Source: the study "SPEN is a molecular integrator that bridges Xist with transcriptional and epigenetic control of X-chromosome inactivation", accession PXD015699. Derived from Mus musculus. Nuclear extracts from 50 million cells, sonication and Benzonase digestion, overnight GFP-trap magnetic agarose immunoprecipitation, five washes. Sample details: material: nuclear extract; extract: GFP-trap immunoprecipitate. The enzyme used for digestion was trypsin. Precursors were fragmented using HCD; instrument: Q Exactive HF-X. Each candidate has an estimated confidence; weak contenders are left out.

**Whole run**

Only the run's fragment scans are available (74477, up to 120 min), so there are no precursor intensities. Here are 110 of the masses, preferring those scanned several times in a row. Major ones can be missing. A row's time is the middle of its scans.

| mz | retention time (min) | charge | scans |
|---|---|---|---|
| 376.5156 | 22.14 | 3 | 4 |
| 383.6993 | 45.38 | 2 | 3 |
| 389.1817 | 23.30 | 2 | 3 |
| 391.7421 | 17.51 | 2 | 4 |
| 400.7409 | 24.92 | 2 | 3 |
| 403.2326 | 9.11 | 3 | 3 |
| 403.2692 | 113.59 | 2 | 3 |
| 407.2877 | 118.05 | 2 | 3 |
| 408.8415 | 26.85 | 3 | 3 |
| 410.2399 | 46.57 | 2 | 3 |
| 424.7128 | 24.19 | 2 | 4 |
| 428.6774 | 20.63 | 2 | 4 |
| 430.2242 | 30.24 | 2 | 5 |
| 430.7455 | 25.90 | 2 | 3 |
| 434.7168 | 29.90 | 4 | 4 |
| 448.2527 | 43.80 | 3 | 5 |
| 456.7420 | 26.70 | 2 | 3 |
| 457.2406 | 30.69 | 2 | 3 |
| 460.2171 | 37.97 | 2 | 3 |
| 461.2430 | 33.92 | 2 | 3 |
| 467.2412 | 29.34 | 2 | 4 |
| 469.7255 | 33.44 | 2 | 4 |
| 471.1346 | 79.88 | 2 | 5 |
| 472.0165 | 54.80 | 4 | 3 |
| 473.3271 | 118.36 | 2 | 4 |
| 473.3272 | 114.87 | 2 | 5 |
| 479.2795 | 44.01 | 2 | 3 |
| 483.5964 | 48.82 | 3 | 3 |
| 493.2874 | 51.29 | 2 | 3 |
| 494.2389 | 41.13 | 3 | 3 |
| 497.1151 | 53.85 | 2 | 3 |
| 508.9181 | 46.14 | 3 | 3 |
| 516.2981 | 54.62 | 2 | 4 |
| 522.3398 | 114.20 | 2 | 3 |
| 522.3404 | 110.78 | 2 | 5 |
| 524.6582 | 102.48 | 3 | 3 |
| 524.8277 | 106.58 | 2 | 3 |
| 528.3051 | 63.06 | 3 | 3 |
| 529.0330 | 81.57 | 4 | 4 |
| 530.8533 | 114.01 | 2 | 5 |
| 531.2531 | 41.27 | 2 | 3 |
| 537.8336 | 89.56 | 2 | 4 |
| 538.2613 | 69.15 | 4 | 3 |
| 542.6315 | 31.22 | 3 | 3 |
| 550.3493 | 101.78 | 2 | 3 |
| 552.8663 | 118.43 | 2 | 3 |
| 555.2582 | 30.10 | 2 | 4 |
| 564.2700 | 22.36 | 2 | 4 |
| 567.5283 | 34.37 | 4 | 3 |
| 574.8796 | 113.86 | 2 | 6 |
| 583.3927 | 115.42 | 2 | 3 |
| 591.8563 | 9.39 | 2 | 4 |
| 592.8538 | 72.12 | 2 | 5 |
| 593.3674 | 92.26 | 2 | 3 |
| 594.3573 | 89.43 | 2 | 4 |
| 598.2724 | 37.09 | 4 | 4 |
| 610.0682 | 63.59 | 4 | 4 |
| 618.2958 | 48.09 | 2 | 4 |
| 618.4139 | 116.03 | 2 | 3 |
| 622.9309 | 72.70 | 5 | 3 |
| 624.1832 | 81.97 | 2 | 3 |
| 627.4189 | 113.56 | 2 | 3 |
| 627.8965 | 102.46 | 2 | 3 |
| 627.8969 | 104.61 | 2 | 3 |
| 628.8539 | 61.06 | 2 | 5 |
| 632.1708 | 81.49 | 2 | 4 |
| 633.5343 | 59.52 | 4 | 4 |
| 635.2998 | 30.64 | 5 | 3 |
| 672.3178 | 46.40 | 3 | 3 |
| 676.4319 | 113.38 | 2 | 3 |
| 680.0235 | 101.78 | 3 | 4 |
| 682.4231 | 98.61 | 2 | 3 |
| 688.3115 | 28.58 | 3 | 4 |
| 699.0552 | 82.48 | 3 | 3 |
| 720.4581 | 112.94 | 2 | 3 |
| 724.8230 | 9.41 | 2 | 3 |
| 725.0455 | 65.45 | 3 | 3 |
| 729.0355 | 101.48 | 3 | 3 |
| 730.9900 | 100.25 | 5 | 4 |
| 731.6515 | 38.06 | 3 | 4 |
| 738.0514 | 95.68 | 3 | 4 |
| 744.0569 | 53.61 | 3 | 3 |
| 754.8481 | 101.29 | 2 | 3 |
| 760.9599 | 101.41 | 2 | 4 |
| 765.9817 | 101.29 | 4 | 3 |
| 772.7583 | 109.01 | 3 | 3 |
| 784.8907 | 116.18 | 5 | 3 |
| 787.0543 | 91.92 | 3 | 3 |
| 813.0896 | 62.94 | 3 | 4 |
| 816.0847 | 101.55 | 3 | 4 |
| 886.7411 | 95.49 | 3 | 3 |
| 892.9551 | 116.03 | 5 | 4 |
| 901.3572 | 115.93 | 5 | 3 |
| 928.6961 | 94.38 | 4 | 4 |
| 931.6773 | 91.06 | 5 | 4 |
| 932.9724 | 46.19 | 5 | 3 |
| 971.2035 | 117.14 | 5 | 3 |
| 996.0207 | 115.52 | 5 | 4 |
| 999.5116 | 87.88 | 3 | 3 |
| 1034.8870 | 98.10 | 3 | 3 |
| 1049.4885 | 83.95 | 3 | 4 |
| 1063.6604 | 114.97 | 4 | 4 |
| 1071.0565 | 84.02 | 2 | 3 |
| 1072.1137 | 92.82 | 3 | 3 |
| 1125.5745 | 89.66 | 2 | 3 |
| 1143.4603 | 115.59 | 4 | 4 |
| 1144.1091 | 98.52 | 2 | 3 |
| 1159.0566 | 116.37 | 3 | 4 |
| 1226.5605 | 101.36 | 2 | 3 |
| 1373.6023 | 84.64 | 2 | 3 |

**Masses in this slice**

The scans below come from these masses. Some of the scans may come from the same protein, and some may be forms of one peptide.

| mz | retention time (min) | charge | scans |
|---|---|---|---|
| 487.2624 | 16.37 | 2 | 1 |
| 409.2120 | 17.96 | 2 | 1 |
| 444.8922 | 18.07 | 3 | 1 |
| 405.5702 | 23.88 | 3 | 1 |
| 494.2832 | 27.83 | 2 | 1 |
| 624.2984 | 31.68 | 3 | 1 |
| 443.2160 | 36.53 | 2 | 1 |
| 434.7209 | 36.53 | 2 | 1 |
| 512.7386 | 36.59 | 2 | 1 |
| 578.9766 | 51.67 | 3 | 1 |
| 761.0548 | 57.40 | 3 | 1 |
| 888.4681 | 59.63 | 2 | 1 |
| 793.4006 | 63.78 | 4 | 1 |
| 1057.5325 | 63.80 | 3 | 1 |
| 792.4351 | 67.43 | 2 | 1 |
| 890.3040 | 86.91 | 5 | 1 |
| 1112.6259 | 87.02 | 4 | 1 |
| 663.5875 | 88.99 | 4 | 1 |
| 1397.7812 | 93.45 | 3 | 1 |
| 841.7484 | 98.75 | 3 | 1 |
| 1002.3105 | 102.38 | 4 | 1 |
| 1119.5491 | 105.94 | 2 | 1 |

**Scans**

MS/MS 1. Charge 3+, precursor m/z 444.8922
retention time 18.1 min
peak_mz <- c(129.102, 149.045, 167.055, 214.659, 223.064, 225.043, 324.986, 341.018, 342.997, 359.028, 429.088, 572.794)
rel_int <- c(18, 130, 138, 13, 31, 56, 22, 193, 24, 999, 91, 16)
Explained peaks: 572.794 (y11++)
Top candidate: STSSANPGNSVRR, tentative
From: Kinesin-like protein KIF2C (Kif2c, Q922S8), if the peptide is right

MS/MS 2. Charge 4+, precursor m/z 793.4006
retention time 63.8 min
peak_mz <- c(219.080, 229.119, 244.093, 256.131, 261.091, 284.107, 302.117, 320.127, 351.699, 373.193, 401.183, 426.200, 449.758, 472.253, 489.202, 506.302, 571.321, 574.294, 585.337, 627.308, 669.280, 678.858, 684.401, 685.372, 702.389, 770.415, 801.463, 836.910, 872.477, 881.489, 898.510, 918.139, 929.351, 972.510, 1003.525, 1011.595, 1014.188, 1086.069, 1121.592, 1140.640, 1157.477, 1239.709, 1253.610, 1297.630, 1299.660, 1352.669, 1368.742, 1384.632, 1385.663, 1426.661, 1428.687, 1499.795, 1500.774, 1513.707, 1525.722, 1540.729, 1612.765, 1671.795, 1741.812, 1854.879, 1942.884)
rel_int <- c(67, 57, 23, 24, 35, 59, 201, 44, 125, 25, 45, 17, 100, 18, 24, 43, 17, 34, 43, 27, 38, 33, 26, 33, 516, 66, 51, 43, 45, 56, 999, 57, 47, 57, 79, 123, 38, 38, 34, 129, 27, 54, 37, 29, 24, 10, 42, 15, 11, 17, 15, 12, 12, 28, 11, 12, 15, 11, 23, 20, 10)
Explained peaks: 898.510 (y8) | 702.389 (y6) | 302.117 (b3-H2O) | 1140.640 (y10) | 351.699 (y6++) | 1011.595 (y9) | 449.758 (y8++) | 1003.525 (b9) | 219.080 (b2) | 918.139 (y24+++) | 229.119 (internal EV) | 881.489 (y8-NH3) | 1239.709 (y11) | 801.463 (y7) | 401.183 (b4-H2O) | 320.127 (b3) | 506.302 (y9++) | 1368.742 (y12) | 669.280 (internal PAQENE) | 261.091 (internal EM) | 685.372 (y6-NH3) | 1299.660 (b12) | 489.202 (internal EMEV) | 244.093 (internal EN) | 1854.879 (y16-NH3) | 472.253 (internal SEVR) | 426.200 (internal PAQE) | 1499.795 (y13) | 1525.722 (b14-NH3) | 1671.795 (b15)
Top candidate: MSTVSEVRIPAQENEMEVELPVPTNSRK, firm
From: Kinesin-like protein KIF2C (Kif2c, Q922S8)

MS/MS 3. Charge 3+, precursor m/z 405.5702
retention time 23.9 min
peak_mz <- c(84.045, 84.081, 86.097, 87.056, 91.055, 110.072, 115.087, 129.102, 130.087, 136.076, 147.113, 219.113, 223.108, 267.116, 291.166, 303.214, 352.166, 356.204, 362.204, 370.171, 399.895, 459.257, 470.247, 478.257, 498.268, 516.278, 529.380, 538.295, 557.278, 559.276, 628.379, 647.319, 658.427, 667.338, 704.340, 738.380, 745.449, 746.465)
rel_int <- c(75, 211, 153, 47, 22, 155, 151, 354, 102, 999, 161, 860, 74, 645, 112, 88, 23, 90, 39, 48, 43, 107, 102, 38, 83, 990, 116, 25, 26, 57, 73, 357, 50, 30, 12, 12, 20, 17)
Explained peaks: 129.102 (y1-H2O) | 84.081 (Imm-K-NH3) | 147.113 (y1) | 86.097 (Imm-L/I) | 529.380 (y4) | 130.087 (y1-NH3) | 470.247 (b4) | 356.204 (b3) | 84.045 (Imm-E-H2O) | 658.427 (y5) | 87.056 (Imm-N) | 399.895 (prec-NH3+++) | 478.257 (b8++) | 557.278 (b5) | 745.449 (y6)
Top candidate: RAQNSELRIK, good
From: Kinesin-like protein KIF2C (Kif2c, Q922S8)
Probable co-eluting peptide: YMGPAGSK, charge 2, m/z 405.69; its peaks: 291.166 (y3) | 362.204 (y4) | 459.257 (y5) | 516.278 (y6) | 647.319 (y7)

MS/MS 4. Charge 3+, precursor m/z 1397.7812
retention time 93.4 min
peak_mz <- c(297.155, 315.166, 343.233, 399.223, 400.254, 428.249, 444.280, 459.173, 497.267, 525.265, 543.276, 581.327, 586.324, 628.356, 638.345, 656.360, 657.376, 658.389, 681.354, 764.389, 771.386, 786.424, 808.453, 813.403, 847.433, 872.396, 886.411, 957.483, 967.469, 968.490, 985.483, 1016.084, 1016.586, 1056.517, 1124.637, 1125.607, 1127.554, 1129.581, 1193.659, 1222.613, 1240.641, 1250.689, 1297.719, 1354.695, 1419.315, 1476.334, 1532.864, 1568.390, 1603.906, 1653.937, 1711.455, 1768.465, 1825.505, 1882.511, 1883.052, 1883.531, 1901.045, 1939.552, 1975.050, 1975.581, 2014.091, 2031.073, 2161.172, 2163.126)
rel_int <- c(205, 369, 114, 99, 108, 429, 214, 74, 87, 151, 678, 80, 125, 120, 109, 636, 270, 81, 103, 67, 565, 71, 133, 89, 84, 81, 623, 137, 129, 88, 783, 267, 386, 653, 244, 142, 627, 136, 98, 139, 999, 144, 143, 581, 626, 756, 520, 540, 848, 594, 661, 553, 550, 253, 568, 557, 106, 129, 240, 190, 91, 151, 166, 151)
Explained peaks: 1240.641 (b12) | 1603.906 (y29++) | 985.483 (b9) | 1476.334 (y26++) | 543.276 (b5) | 1056.517 (b10) | 656.360 (b6) | 1127.554 (b11) | 1419.315 (y25++) | 886.411 (b8) | 1354.695 (b13) | 771.386 (b7) | 1768.465 (y32++) | 1568.390 (y28++) | 1532.864 (y27++) | 428.249 (b4) | 1016.586 (y18++ iso1) | 315.166 (b3) | 1016.084 (y18++) | 1124.637 (y10) | 444.280 (y4) | 297.155 (b3-H2O) | 2161.172 (b20) | 525.265 (b5-H2O) | 2031.073 (b19-NH3) | 1222.613 (b12-H2O) | 957.483 (a9) | 967.469 (b9-H2O) | 343.233 (y3) | 638.345 (b6-H2O) | 400.254 (a4) | 681.354 (internal PLQENV) | 2014.091 (b37-H2O++) | 847.433 (b16++) | 581.327 (internal PELLQ) | 459.173 (internal DIDD) | 786.424 (y7)
Top candidate: GKEIDIDDVAAINPELLQLLPLRPKDSLPLQENVTVPK, good
From: Kinesin-like protein KIF2C (Kif2c, Q922S8)

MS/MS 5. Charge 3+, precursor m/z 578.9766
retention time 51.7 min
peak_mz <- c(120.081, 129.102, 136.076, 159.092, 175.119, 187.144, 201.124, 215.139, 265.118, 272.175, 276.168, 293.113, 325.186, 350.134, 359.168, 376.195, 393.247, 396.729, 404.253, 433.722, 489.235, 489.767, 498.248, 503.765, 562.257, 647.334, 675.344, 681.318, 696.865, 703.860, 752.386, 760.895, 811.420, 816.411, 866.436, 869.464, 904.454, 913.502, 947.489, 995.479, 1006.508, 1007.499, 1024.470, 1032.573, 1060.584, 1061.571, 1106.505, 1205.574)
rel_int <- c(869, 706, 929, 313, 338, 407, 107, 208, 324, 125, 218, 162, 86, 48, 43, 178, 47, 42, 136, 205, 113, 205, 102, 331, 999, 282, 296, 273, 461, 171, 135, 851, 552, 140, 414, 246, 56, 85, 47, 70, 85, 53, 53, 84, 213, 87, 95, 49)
Explained peaks: 562.257 (y5) | 120.081 (Imm-F) | 760.895 (y13++) | 811.420 (y14++) | 696.865 (y12++) | 187.144 (a2) | 175.119 (y1) | 675.344 (y6) | 647.334 (y11++) | 1060.584 (b9) | 215.139 (b2) | 376.195 (y3) | 752.386 (y13-NH3++) | 325.186 (b3-H2O) | 1024.470 (y9) | 350.134 (internal DSF) | 359.168 (y3-NH3)
Top candidate: LTQVLRDSFIGENSR, firm
From: Kinesin-like protein KIF2C (Kif2c, Q922S8) (or a close relative)
Probable co-eluting peptide: WLLRGQDHVVSDFSEHGSLK, charge 4, m/z 578.30; its peaks: 404.253 (y4) | 869.464 (b7) | 904.454 (y8) | 1106.505 (y10) | 1205.574 (y11)

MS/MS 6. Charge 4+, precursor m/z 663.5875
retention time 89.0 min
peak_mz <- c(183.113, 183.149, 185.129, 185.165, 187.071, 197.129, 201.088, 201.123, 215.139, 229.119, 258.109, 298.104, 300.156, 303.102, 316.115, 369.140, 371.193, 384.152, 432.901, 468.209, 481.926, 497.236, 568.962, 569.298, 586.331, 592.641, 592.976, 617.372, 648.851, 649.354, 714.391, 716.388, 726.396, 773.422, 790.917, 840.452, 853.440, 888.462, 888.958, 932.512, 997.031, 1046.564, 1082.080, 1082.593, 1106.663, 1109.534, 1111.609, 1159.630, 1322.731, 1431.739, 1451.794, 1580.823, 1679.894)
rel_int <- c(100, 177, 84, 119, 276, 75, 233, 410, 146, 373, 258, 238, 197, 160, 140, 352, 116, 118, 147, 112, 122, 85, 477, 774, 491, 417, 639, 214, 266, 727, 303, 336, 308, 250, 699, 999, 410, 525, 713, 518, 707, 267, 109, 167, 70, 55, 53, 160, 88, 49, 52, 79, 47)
Explained peaks: 840.452 (y14++) | 997.031 (y17++) | 790.917 (y13++) | 932.512 (y16++) | 726.396 (y12++) | 1046.564 (y18++) | 258.109 (internal GEA) | 298.104 (internal EGE-H2O) | 617.372 (y5) | 300.156 (internal EAV) | 303.102 (b2) | 316.115 (internal EGE) | 371.193 (internal AVEA) | 1082.080 (y19++) | 1322.731 (y11) | 1580.823 (y13) | 1106.663 (y9) | 1451.794 (y12) | 1679.894 (y14)
Top candidate: [Acetyl]-MEGEAVEAIVEESETFIKGKERK, firm
From: Transcriptional repressor CTCF (Ctcf, Q61164)

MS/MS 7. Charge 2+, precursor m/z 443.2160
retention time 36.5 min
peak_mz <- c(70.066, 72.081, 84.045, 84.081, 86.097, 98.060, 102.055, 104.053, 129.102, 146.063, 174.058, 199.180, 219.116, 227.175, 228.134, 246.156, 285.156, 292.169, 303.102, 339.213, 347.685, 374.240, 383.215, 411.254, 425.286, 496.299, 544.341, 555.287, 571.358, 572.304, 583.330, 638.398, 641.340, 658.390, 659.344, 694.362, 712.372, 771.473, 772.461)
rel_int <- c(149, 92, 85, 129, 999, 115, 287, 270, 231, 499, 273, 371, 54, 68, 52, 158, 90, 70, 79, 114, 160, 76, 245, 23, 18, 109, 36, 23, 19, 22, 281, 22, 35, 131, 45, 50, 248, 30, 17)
Explained peaks: 86.097 (Imm-L/I) | 146.063 (a1) | 102.055 (Imm-E) | 583.330 (y5) | 174.058 (b1) | 104.053 (Imm-M) | 712.372 (y6) | 383.215 (y3) | 347.685 (y6-H2O++) | 246.156 (y2) | 496.299 (y4) | 84.045 (Imm-E-H2O) | 303.102 (b2) | 292.169 (y5++) | 694.362 (y6-H2O)
Top candidate: [Acetyl]-MESLHAR, firm
From: Kinesin-like protein KIF2C (Kif2c, Q922S8) (or a close relative)

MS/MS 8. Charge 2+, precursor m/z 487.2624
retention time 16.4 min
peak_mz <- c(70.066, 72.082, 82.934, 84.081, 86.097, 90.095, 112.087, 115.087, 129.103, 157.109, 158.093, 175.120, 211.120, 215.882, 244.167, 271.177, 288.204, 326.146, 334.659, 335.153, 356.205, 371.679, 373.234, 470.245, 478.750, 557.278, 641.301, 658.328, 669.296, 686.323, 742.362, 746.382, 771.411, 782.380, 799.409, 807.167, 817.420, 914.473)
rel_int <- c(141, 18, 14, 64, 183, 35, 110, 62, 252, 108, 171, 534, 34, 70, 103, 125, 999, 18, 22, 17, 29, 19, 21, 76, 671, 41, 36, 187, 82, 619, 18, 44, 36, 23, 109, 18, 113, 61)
Compared with scan 3, the neutral mass is about 241.18 Da lighter. The peaks in common include scan 3's b3, b4 and b5. Shifted by that mass: scan 3's y4 to 288.204 (y2 here).
Explained peaks: 288.204 (y2) | 478.750 (prec-NH3++) | 686.323 (b6) | 175.120 (y1) | 658.328 (a6) | 86.097 (Imm-L/I) | 158.093 (y1-NH3) | 271.177 (y2-NH3) | 817.420 (y7) | 112.087 (Imm-R-NH3) | 799.409 (b7) | 157.109 (y1-H2O) | 669.296 (b6-NH3) | 470.245 (b4) | 746.382 (y6) | 557.278 (b5) | 771.411 (a7) | 211.120 (b2-NH3) | 356.205 (b3) | 782.380 (b7-NH3) | 334.659 (b6-H2O++) | 335.153 (b6-NH3++)
Top candidate: RAQNSELR, firm
From: Kinesin-like protein KIF2C (Kif2c, Q922S8)

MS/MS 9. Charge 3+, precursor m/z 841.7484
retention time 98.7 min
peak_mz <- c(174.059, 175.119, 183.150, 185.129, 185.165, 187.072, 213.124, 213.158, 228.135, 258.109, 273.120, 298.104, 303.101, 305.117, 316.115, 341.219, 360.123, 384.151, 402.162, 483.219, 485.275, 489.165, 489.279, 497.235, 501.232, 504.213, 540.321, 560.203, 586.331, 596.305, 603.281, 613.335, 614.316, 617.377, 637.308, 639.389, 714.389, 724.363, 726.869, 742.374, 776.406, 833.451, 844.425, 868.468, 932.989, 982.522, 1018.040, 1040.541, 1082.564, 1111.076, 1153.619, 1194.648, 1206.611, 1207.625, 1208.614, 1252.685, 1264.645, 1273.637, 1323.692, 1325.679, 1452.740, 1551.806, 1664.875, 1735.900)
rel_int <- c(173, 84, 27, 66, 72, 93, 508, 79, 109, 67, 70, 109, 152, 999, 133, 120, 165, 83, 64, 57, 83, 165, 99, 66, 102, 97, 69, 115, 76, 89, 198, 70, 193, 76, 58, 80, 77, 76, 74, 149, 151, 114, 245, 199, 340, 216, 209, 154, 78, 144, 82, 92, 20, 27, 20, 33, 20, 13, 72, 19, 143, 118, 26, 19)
Relative to scan 6, the neutral mass is about 128.10 Da lighter. Recurring here: that scan's b2. Shifted by that mass, divided by the ion's charge: scan 6's y5 to 489.279 (y4 here), y11 to 1194.648 (y10 here), y12 to 1323.692 (y11 here), y13 to 1452.740 (y12 here), y13++ to 726.869 (y12++ here).
Explained peaks: 932.989 (y16++) | 982.522 (y17++) | 1018.040 (y18++) | 868.468 (y15++) | 174.059 (b1) | 360.123 (b3) | 489.165 (b4) | 303.101 (b2) | 776.406 (y13++) | 1111.076 (y20++) | 1452.740 (y12) | 316.115 (internal EGE) | 1551.806 (y13) | 560.203 (b5) | 298.104 (internal EGE-H2O) | 489.279 (y4) | 1194.648 (y10) | 175.119 (y1) | 1082.564 (y19++) | 617.377 (y5) | 726.869 (y12++) | 1323.692 (y11) | 258.109 (internal GEA) | 1664.875 (y14)
Top candidate: [Acetyl]-MEGEAVEAIVEESETFIKGKER, firm
From: Transcriptional repressor CTCF (Ctcf, Q61164)

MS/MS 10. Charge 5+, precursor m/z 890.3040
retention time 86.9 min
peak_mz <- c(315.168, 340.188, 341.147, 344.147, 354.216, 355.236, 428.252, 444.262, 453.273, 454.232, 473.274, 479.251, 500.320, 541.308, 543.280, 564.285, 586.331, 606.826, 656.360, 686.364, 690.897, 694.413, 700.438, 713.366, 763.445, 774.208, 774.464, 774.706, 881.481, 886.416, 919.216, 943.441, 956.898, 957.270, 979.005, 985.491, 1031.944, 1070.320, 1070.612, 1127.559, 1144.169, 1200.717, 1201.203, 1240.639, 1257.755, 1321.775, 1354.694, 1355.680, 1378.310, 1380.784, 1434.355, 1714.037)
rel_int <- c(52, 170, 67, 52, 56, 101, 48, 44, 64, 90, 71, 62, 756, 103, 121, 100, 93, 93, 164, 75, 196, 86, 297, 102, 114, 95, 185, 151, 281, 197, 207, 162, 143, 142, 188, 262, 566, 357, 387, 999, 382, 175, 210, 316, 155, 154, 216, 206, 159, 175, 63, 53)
Relative to scan 4, this peptide measures about 256.16 Da heavier. Shared peaks include scan 4's b4, b5, b6, b8, b9, b11, b12 and b13. Moved by the same mass, divided by the ion's charge: that scan's y4 to 700.438 (y6 here), y10 to 1380.784 (y12 here), y18++ to 1144.169 (y20++ here).
Explained peaks: 1127.559 (b11) | 500.320 (y4) | 1031.944 (y27+++) | 1144.169 (y20++) | 1240.639 (b12) | 700.438 (y6) | 985.491 (b9) | 1354.694 (b13) | 886.416 (b8) | 690.897 (y12++) | 1380.784 (y12) | 1200.717 (y21++) | 340.188 (internal PEL) | 656.360 (b6) | 543.280 (b5) | 355.236 (internal LLQ) | 564.285 (b11++) | 454.232 (internal INPE) | 694.413 (internal PELLQL) | 341.147 (internal NPE) | 453.273 (internal PELL) | 1434.355 (y25++) | 354.216 (internal PKQ) | 344.147 (internal DID) | 315.168 (b3) | 428.252 (b4)
Top candidate: GKEIDIDDVAAINPELLQLLPLRPKDSLPLQENVTVPKQK, good
From: Kinesin-like protein KIF2C (Kif2c, Q922S8)

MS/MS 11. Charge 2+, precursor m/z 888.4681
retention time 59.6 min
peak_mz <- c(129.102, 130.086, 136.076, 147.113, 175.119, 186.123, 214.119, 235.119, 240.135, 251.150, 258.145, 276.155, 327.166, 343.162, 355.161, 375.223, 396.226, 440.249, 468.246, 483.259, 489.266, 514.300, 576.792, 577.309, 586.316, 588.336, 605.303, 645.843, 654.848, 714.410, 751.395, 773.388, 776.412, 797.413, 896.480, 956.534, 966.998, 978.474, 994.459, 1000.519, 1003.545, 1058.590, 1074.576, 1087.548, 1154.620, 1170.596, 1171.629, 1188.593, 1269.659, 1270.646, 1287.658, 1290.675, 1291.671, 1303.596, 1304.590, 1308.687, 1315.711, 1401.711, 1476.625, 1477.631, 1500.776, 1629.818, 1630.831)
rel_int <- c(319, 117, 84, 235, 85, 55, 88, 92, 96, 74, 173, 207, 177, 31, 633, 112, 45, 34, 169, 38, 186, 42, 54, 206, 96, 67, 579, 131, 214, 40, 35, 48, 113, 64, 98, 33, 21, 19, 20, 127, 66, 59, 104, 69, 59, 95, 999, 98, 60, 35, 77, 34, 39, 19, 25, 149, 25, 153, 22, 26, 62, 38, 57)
Explained peaks: 1171.629 (y11) | 355.161 (b4) | 605.303 (b6) | 129.102 (y1-H2O) | 147.113 (y1) | 654.848 (y12++) | 276.155 (y2) | 577.309 (y11-H2O++) | 489.266 (y4) | 327.166 (a4) | 258.145 (y2-H2O) | 468.246 (b5) | 1401.711 (b14) | 1308.687 (y12) | 645.843 (y12-H2O++) | 1000.519 (b10) | 130.086 (y1-NH3) | 776.412 (y7) | 375.223 (y3) | 1074.576 (y10) | 1188.593 (b12) | 586.316 (y11++) | 1170.596 (b12-H2O) | 235.119 (internal HP) | 214.119 (internal VN) | 1287.658 (b13) | 251.150 (internal IH) | 1087.548 (b11) | 588.336 (y5) | 1003.545 (y9) | 1500.776 (b15) | 1269.659 (b13-H2O) | 1630.831 (b16 iso1) | 186.123 (internal VN-CO) | 773.388 (b8) | 396.226 (internal PANI) | 1291.671 (y12-NH3) | 483.259 (internal PANIS) | 1629.818 (b16) | 1270.646 (b13-NH3) | 1290.675 (y12-H2O) | 440.249 (a5) | 343.162 (internal NVE)
Top candidate: SN[Ammonia-loss]GLIHPANISTVNVEK, fair
From: Kinesin-like protein KIF2C (Kif2c, Q922S8), if the peptide is right

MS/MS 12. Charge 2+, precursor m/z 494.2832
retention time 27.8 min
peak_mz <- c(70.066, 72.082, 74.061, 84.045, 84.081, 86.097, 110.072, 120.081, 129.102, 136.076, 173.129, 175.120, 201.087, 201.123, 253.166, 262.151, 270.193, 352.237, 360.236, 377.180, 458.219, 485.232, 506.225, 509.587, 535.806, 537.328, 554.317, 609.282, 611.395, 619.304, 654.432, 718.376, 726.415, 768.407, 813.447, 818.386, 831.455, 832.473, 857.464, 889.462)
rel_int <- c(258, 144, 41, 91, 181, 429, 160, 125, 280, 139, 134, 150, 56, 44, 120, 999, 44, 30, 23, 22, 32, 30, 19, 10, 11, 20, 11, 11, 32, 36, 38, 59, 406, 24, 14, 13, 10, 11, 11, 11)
Explained peaks: 262.151 (y2) | 86.097 (Imm-L/I) | 726.415 (b6) | 175.120 (y1) | 72.082 (Imm-V) | 253.166 (b2-NH3) | 84.045 (Imm-E-H2O) | 718.376 (y6) | 270.193 (b2) | 619.304 (y5) | 611.395 (b5) | 352.237 (b3-NH3) | 377.180 (y3) | 506.225 (y4) | 813.447 (b7)
Top candidate: LRVLEDSR, firm
From: Kinesin-like protein KIF2C (Kif2c, Q922S8)

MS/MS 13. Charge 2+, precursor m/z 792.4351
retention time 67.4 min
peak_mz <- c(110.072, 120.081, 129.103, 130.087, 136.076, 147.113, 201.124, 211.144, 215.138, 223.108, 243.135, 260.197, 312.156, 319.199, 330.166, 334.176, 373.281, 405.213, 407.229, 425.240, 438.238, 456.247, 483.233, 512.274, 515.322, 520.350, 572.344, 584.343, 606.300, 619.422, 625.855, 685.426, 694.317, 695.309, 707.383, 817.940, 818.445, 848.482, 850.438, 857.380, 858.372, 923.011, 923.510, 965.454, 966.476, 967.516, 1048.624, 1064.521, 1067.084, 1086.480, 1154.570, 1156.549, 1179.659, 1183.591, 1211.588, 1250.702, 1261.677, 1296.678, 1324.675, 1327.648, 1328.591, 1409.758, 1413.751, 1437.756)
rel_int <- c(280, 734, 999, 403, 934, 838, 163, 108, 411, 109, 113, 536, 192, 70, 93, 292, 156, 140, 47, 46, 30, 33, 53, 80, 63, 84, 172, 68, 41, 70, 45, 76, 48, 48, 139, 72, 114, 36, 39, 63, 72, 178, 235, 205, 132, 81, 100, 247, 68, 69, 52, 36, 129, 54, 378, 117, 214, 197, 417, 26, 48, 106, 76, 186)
Explained peaks: 129.103 (y1-H2O) | 136.076 (Imm-Y) | 147.113 (y1) | 120.081 (Imm-F) | 260.197 (y2) | 1324.675 (b12) | 130.087 (y1-NH3) | 1211.588 (b11) | 334.176 (b3) | 1064.521 (b10) | 965.454 (b9) | 1296.678 (a12) | 1437.756 (b13) | 373.281 (y3) | 405.213 (b4) | 707.383 (y12++) | 1179.659 (y10) | 1250.702 (y11) | 1409.758 (a13) | 1048.624 (y9) | 520.350 (y4) | 1413.751 (y12) | 619.422 (y5) | 1183.591 (a11) | 483.233 (b9++) | 694.317 (b7) | 625.855 (y11++) | 606.300 (b11++)
Top candidate: GIYAMASRDVFLLK, firm
From: Kinesin-like protein KIF2C (Kif2c, Q922S8)
Probable co-eluting peptide: ELSLSPITGSKPSAASYLGPVATK, charge 3, m/z 792.10; its peaks: 243.135 (b2) | 319.199 (y3) | 330.166 (b3) | 515.322 (y5) | 572.344 (y6) | 685.426 (y7) | 1261.677 (y13)

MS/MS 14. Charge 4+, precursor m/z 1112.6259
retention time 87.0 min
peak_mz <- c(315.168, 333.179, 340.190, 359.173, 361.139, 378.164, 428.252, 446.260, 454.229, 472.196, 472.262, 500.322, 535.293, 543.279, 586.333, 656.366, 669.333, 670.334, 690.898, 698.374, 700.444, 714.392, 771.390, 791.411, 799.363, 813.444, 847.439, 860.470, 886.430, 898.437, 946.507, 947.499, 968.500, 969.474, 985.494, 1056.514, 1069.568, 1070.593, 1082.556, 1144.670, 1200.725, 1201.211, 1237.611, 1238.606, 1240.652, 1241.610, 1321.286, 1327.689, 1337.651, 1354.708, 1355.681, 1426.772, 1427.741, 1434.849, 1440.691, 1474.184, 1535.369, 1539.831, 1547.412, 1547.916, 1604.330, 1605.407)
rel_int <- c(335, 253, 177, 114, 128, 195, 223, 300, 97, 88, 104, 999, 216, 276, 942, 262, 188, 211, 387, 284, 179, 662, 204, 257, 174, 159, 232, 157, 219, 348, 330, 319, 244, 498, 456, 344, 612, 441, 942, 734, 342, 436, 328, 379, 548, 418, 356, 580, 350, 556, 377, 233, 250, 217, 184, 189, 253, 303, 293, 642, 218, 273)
The same neutral mass as scan 10, in a different charge state and at about the same time. Recurring here: that scan's b8, b9, b12, b13, y4, y6, y12++ and y21++.
Explained peaks: 500.322 (y4) | 1547.916 (y27++ iso1) | 1354.708 (b13) | 1240.652 (b12) | 985.494 (b9) | 690.898 (y12++) | 1321.286 (y23++) | 1337.651 (b13-NH3) | 1056.514 (b10) | 1200.725 (y21++) | 315.168 (b3) | 1547.412 (y27++) | 543.279 (b5) | 656.366 (b6) | 847.439 (b16++) | 428.252 (b4) | 886.430 (b8) | 771.390 (b7) | 669.333 (b13-NH3++) | 700.444 (y6) | 340.190 (internal PEL)
Top candidate: GKEIDIDDVAAINPELLQLLPLRPKDSLPLQENVTVPKQK, good
From: Kinesin-like protein KIF2C (Kif2c, Q922S8)

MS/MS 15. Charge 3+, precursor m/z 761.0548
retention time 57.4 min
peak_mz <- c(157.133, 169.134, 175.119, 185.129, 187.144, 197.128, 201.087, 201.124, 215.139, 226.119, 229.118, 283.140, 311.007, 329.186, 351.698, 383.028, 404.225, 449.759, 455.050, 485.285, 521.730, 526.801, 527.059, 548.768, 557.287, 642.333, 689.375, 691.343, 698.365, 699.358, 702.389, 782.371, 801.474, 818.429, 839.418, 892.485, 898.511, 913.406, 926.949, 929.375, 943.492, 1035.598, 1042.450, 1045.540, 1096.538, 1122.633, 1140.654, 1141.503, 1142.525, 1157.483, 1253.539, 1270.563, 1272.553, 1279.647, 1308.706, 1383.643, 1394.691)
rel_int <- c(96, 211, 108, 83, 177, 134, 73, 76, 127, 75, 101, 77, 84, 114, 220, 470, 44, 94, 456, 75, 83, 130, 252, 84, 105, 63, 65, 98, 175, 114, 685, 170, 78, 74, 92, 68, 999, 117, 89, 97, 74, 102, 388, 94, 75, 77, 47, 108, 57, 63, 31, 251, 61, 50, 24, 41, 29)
Against scan 2, this peptide measures about 889.43 Da lighter. Recurring here: that scan's y6, y6++, y8 and y8++. Shifted by that mass: scan 2's b15 to 782.371 (b7 here).
Explained peaks: 898.511 (y8) | 702.389 (y6) | 1042.450 (b9) | 1270.563 (b11) | 351.698 (y6++) | 782.371 (b7) | 913.406 (b8) | 449.759 (y8++) | 1122.633 (y10-H2O) | 1383.643 (b12) | 1253.539 (b11-NH3)
Top candidate: IPAQENEMEVELPVPTNSRK, good
From: Kinesin-like protein KIF2C (Kif2c, Q922S8)

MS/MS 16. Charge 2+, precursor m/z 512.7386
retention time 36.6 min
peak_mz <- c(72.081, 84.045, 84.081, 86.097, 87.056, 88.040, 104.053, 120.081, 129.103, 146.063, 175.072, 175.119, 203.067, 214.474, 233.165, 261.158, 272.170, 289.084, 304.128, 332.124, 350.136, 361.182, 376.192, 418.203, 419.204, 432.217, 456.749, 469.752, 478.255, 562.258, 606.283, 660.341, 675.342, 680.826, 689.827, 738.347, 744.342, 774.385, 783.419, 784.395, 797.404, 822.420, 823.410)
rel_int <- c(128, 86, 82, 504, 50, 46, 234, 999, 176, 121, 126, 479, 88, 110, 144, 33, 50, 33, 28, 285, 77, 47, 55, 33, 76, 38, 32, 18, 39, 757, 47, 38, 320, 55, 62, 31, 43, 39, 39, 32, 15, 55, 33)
Against scan 5, this peptide measures about 710.45 Da lighter. The peaks in common include that scan's y1, y3, y5 and y6. Moved by the same mass: scan 5's b9 to 350.136 (b3 here).
Explained peaks: 120.081 (Imm-F) | 562.258 (y5) | 86.097 (Imm-L/I) | 175.119 (y1) | 675.342 (y6) | 332.124 (b3-H2O) | 233.165 (internal FI-CO) | 175.072 (a2) | 203.067 (b2) | 84.045 (Imm-E-H2O) | 350.136 (b3) | 376.192 (y3) | 87.056 (Imm-N) | 88.040 (a1) | 261.158 (internal FI)
Top candidate: DSFIGENSR, firm
From: Kinesin-like protein KIF2C (Kif2c, Q922S8) (or a close relative)

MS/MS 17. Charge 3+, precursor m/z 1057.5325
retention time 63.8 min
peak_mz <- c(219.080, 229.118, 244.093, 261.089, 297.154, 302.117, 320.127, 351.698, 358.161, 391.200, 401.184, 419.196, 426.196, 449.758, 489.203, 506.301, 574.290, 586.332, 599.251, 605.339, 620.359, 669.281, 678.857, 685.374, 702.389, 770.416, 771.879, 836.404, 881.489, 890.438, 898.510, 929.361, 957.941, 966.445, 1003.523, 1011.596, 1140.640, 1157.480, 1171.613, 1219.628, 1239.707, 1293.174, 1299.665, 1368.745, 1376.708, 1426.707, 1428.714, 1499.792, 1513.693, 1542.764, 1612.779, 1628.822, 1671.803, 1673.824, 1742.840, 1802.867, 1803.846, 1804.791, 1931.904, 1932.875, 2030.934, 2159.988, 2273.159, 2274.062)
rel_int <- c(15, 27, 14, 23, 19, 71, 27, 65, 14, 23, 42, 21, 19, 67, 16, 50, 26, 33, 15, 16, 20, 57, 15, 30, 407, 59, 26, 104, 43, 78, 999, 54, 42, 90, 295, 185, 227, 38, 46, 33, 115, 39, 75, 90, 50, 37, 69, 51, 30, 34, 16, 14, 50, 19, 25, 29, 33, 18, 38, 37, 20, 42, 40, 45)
The same neutral mass as scan 2, in a different charge state and at about the same time. The peaks in common include scan 2's y8, y8++, y9, y9++, y10, y11, y12 and y13.
Explained peaks: 898.510 (y8) | 702.389 (y6) | 1003.523 (b9) | 1140.640 (y10) | 1011.596 (y9) | 1239.707 (y11) | 836.404 (b15++) | 966.445 (b17++) | 1368.745 (y12) | 890.438 (b8) | 1299.665 (b12) | 302.117 (b3-H2O) | 1428.714 (b13) | 449.758 (y8++) | 351.698 (y6++) | 669.281 (internal PAQENE) | 1499.792 (y13) | 506.301 (y9++) | 1671.803 (b15) | 1376.708 (y24++) | 1171.613 (b11) | 881.489 (y8-NH3) | 2159.988 (b19) | 957.941 (b17-NH3++) | 401.184 (b4-H2O) | 1931.904 (b17) | 1542.764 (b14) | 229.118 (internal EV) | 320.127 (b3) | 771.879 (b14++) | 261.089 (internal EM) | 391.200 (a4) | 419.196 (b4) | 620.359 (y11++) | 2030.934 (b18) | 297.154 (internal PAQ) | 426.196 (internal PAQE) | 605.339 (y5) | 489.203 (internal EMEV) | 219.080 (b2) | 358.161 (internal EVE) | 1628.822 (y14) | 244.093 (internal EN)
Top candidate: MSTVSEVRIPAQENEMEVELPVPTNSRK, firm
From: Kinesin-like protein KIF2C (Kif2c, Q922S8)

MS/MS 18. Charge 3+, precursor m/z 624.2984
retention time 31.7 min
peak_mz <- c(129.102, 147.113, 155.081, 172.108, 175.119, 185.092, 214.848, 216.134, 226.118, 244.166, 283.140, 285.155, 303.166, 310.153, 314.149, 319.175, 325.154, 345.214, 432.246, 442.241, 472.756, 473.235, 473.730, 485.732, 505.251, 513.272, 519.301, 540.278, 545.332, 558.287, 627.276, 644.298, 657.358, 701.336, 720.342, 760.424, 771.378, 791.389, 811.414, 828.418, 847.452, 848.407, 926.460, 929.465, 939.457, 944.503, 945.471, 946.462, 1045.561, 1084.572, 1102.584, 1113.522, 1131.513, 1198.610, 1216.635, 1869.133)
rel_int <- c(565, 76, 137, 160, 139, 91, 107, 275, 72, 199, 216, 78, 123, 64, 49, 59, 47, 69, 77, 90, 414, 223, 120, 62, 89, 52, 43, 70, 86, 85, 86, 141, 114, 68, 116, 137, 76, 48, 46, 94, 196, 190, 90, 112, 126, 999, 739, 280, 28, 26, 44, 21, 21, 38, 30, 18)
Explained peaks: 945.471 (y9) | 473.235 (y9++) | 283.140 (internal PGQ) | 848.407 (y8) | 644.298 (b6) | 175.119 (y1) | 303.166 (a3) | 720.342 (y6) | 442.241 (internal KNQA) | 505.251 (y4) | 627.276 (b6-NH3) | 319.175 (y3) | 314.149 (b6-NH3++) | 791.389 (y7) | 1113.522 (y11-NH3)
Top candidate: DSKNQAPGQPGASQWGSR, good
From: DAZ-associated protein 1 (Dazap1, Q9JII5)
Probable co-eluting peptide: SKSPASVNGTPSSQLSTPK, charge 3, m/z 624.99; its peaks: 147.113 (y1) | 216.134 (b2) | 244.166 (y2) | 345.214 (y3) | 432.246 (y4) | 545.332 (y5) | 657.358 (b7) | 760.424 (y7) | 1045.561 (y10) | 1102.584 (y11)

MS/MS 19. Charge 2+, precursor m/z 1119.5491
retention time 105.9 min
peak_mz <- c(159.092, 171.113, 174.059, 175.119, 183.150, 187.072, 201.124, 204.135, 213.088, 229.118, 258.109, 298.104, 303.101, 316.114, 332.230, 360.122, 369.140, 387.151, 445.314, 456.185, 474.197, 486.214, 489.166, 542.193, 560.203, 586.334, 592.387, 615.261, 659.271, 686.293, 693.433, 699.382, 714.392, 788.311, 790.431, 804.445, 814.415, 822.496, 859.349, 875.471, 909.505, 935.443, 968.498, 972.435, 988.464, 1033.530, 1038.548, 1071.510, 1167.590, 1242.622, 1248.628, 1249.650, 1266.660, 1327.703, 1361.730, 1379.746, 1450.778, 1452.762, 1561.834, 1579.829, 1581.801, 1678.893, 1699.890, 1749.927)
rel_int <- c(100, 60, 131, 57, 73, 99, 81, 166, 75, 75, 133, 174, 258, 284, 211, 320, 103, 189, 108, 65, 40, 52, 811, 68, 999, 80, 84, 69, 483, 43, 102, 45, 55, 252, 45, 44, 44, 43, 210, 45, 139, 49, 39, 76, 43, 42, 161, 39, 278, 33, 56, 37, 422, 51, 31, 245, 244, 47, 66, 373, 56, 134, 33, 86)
Against scan 9, the neutral mass is about 285.14 Da lighter. Recurring here: that scan's b1, b2, b3, b4 and b5. Moved by the same mass: scan 9's y4 to 204.135 (y2 here), y5 to 332.230 (y3 here), y10 to 909.505 (y8 here), y11 to 1038.548 (y9 here), y12 to 1167.590 (y10 here).
Explained peaks: 560.203 (b5) | 489.166 (b4) | 659.271 (b6) | 1266.660 (y11) | 1579.829 (y14) | 360.122 (b3) | 316.114 (internal EGE) | 1167.590 (y10) | 303.101 (b2) | 788.311 (b7) | 1379.746 (y12) | 1450.778 (y13) | 332.230 (y3) | 859.349 (b8) | 387.151 (internal EGEA) | 298.104 (internal EGE-H2O) | 204.135 (y2) | 1038.548 (y9) | 909.505 (y8) | 1678.893 (y15) | 258.109 (internal GEA) | 174.059 (b1) | 445.314 (y4) | 693.433 (y6) | 187.072 (internal EG) | 1749.927 (y16) | 592.387 (y5) | 201.124 (internal VE-CO) | 972.435 (b9) | 229.118 (internal VE) | 542.193 (b5-H2O) | 171.113 (internal AV) | 875.471 (y16++) | 968.498 (y18++) | 1071.510 (b10) | 1361.730 (y12-H2O)
Top candidate: [Acetyl]-MEGEAVEAIVEESETFIKGK, firm
From: Transcriptional repressor CTCF (Ctcf, Q61164)

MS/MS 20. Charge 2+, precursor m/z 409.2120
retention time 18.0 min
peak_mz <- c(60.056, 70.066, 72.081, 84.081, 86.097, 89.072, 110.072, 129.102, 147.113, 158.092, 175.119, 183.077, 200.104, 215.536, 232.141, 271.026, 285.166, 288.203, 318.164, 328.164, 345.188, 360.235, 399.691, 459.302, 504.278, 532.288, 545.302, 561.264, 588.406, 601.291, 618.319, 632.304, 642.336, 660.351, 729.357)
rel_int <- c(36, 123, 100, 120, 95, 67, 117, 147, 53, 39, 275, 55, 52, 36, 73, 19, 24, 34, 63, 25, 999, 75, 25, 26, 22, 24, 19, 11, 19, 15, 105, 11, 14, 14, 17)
Relative to scan 8, this peptide measures about 156.10 Da lighter. The peaks in common include scan 8's y1 and y2. Shifted by that mass: that scan's b3 to 200.104 (b2 here).
Explained peaks: 175.119 (y1) | 618.319 (y5) | 86.097 (Imm-L/I) | 183.077 (b2-NH3) | 200.104 (b2) | 158.092 (y1-NH3) | 288.203 (y2) | 504.278 (y4) | 729.357 (y6-NH3) | 601.291 (y5-NH3)
Top candidate: AQNSELR, good
From: Kinesin-like protein KIF2C (Kif2c, Q922S8)

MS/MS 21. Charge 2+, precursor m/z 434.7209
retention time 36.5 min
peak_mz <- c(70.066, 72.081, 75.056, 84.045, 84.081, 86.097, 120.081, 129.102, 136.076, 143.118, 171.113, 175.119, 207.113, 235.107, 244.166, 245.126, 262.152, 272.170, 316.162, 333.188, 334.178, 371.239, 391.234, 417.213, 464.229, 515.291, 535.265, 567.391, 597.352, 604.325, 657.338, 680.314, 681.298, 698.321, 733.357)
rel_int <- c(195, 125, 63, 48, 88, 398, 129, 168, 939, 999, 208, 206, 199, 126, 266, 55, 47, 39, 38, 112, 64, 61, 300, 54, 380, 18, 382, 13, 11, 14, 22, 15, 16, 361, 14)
Compared with scan 13, this peptide measures about 715.43 Da lighter. The peaks in common include that scan's b3. Shifted by that mass: scan 13's y9 to 333.188 (y3 here), y10 to 464.229 (y4 here), y11 to 535.265 (y5 here).
Explained peaks: 143.118 (a2) | 136.076 (Imm-Y) | 86.097 (Imm-L/I) | 535.265 (y5) | 464.229 (y4) | 171.113 (b2) | 175.119 (y1) | 207.113 (internal YA-CO) | 235.107 (internal YA) | 333.188 (y3) | 334.178 (b3) | 245.126 (y2-NH3) | 262.152 (y2) | 316.162 (b3-H2O) | 681.298 (y6-NH3) | 680.314 (y6-H2O)
Top candidate: GIYAMASR, firm
From: Kinesin-like protein KIF2C (Kif2c, Q922S8)

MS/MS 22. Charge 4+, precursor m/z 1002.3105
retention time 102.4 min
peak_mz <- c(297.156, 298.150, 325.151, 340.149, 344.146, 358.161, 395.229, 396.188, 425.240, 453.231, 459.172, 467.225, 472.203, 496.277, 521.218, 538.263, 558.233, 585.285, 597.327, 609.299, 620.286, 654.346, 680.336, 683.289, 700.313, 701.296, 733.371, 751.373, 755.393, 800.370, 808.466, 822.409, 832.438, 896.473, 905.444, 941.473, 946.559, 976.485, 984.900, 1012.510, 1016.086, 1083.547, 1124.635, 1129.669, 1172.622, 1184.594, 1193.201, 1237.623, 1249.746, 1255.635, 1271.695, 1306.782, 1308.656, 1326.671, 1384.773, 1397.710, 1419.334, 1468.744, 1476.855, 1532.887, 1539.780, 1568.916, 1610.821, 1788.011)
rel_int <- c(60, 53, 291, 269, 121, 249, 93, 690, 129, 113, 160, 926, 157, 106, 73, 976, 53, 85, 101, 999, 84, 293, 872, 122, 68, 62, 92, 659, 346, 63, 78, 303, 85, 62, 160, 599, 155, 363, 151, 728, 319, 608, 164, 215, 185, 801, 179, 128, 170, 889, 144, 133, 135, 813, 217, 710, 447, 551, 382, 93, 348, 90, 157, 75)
Compared with scan 4, the neutral mass is about 185.11 Da lighter. The peaks in common include scan 4's y10, y18++, y25++ and y27++. Shifted by that mass: that scan's b5 to 358.161 (b3 here), b8 to 701.296 (b6 here), b9 to 800.370 (b7 here).
Explained peaks: 1419.334 (y25++) | 1016.086 (y18++) | 340.149 (b3-H2O) | 358.161 (b3) | 1193.201 (y21++) | 1249.746 (y22++) | 1124.635 (y10) | 946.559 (y25+++) | 683.289 (b6-H2O) | 453.231 (b4-H2O) | 1532.887 (y27++) | 800.370 (b7) | 701.296 (b6)
Top candidate: EIDIDDVAAINPELLQLLPLRPKDSLPLQENVTVPK, good
From: Kinesin-like protein KIF2C (Kif2c, Q922S8)
Probable co-eluting peptide: GMGGAFVLVLYDEIKKYT, charge 2, m/z 1002.53; its peaks: 521.218 (b6) | 620.286 (b7) | 733.371 (b8) | 832.438 (b9) | 896.473 (y7) | 1172.622 (y9) | 1271.695 (y10) | 1384.773 (y11)

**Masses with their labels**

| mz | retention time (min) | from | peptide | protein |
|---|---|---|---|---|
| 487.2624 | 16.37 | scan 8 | RAQNSELR | Kif2c |
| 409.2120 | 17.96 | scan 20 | AQNSELR | Kif2c |
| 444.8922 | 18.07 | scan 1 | STSSANPGNSVRR (uncertain) | Kif2c, if the peptide is right |
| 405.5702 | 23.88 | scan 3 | RAQNSELRIK | Kif2c |
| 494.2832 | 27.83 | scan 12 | LRVLEDSR | Kif2c |
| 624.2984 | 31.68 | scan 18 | DSKNQAPGQPGASQWGSR | Dazap1 |
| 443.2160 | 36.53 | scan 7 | [Acetyl]-MESLHAR | Kif2c (or a close relative) |
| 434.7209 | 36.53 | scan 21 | GIYAMASR | Kif2c |
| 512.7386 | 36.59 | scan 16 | DSFIGENSR | Kif2c (or a close relative) |
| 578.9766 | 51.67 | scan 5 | LTQVLRDSFIGENSR | Kif2c (or a close relative) |
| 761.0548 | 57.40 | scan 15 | IPAQENEMEVELPVPTNSRK | Kif2c |
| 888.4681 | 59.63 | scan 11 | SN[Ammonia-loss]GLIHPANISTVNVEK (uncertain) | Kif2c, if the peptide is right |
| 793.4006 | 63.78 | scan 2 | MSTVSEVRIPAQENEMEVELPVPTNSRK | Kif2c |
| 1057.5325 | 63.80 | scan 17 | MSTVSEVRIPAQENEMEVELPVPTNSRK | Kif2c |
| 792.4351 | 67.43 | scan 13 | GIYAMASRDVFLLK | Kif2c |
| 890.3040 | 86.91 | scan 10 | GKEIDIDDVAAINPELLQLLPLRPKDSLPLQENVTVPKQK | Kif2c |
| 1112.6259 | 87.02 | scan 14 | GKEIDIDDVAAINPELLQLLPLRPKDSLPLQENVTVPKQK | Kif2c |
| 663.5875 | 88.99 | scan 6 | [Acetyl]-MEGEAVEAIVEESETFIKGKERK | Ctcf |
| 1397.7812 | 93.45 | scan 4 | GKEIDIDDVAAINPELLQLLPLRPKDSLPLQENVTVPK | Kif2c |
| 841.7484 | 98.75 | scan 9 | [Acetyl]-MEGEAVEAIVEESETFIKGKER | Ctcf |
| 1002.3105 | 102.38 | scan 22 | EIDIDDVAAINPELLQLLPLRPKDSLPLQENVTVPK | Kif2c |
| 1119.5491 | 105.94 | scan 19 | [Acetyl]-MEGEAVEAIVEESETFIKGK | Ctcf |

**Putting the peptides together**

- Scans 2, 3, 4, 5, 7, 8, 10, 12, 13, 14, 15, 16, 17, 20, 21 and 22: 14 peptides of Kinesin-like protein KIF2C (Kif2c, Q922S8). These scans cover residues 1-7, 50-89, 111-138, 205-214, 368-381, 415-422 and 540-554 of its 721 residues. 3 of the peptides could also come from a close relative. Scans 1 and 11 may belong here too.
- Scans 6, 9 and 19: 3 peptides of Transcriptional repressor CTCF (Ctcf, Q61164). These scans cover residues 1-23 of its 736 residues.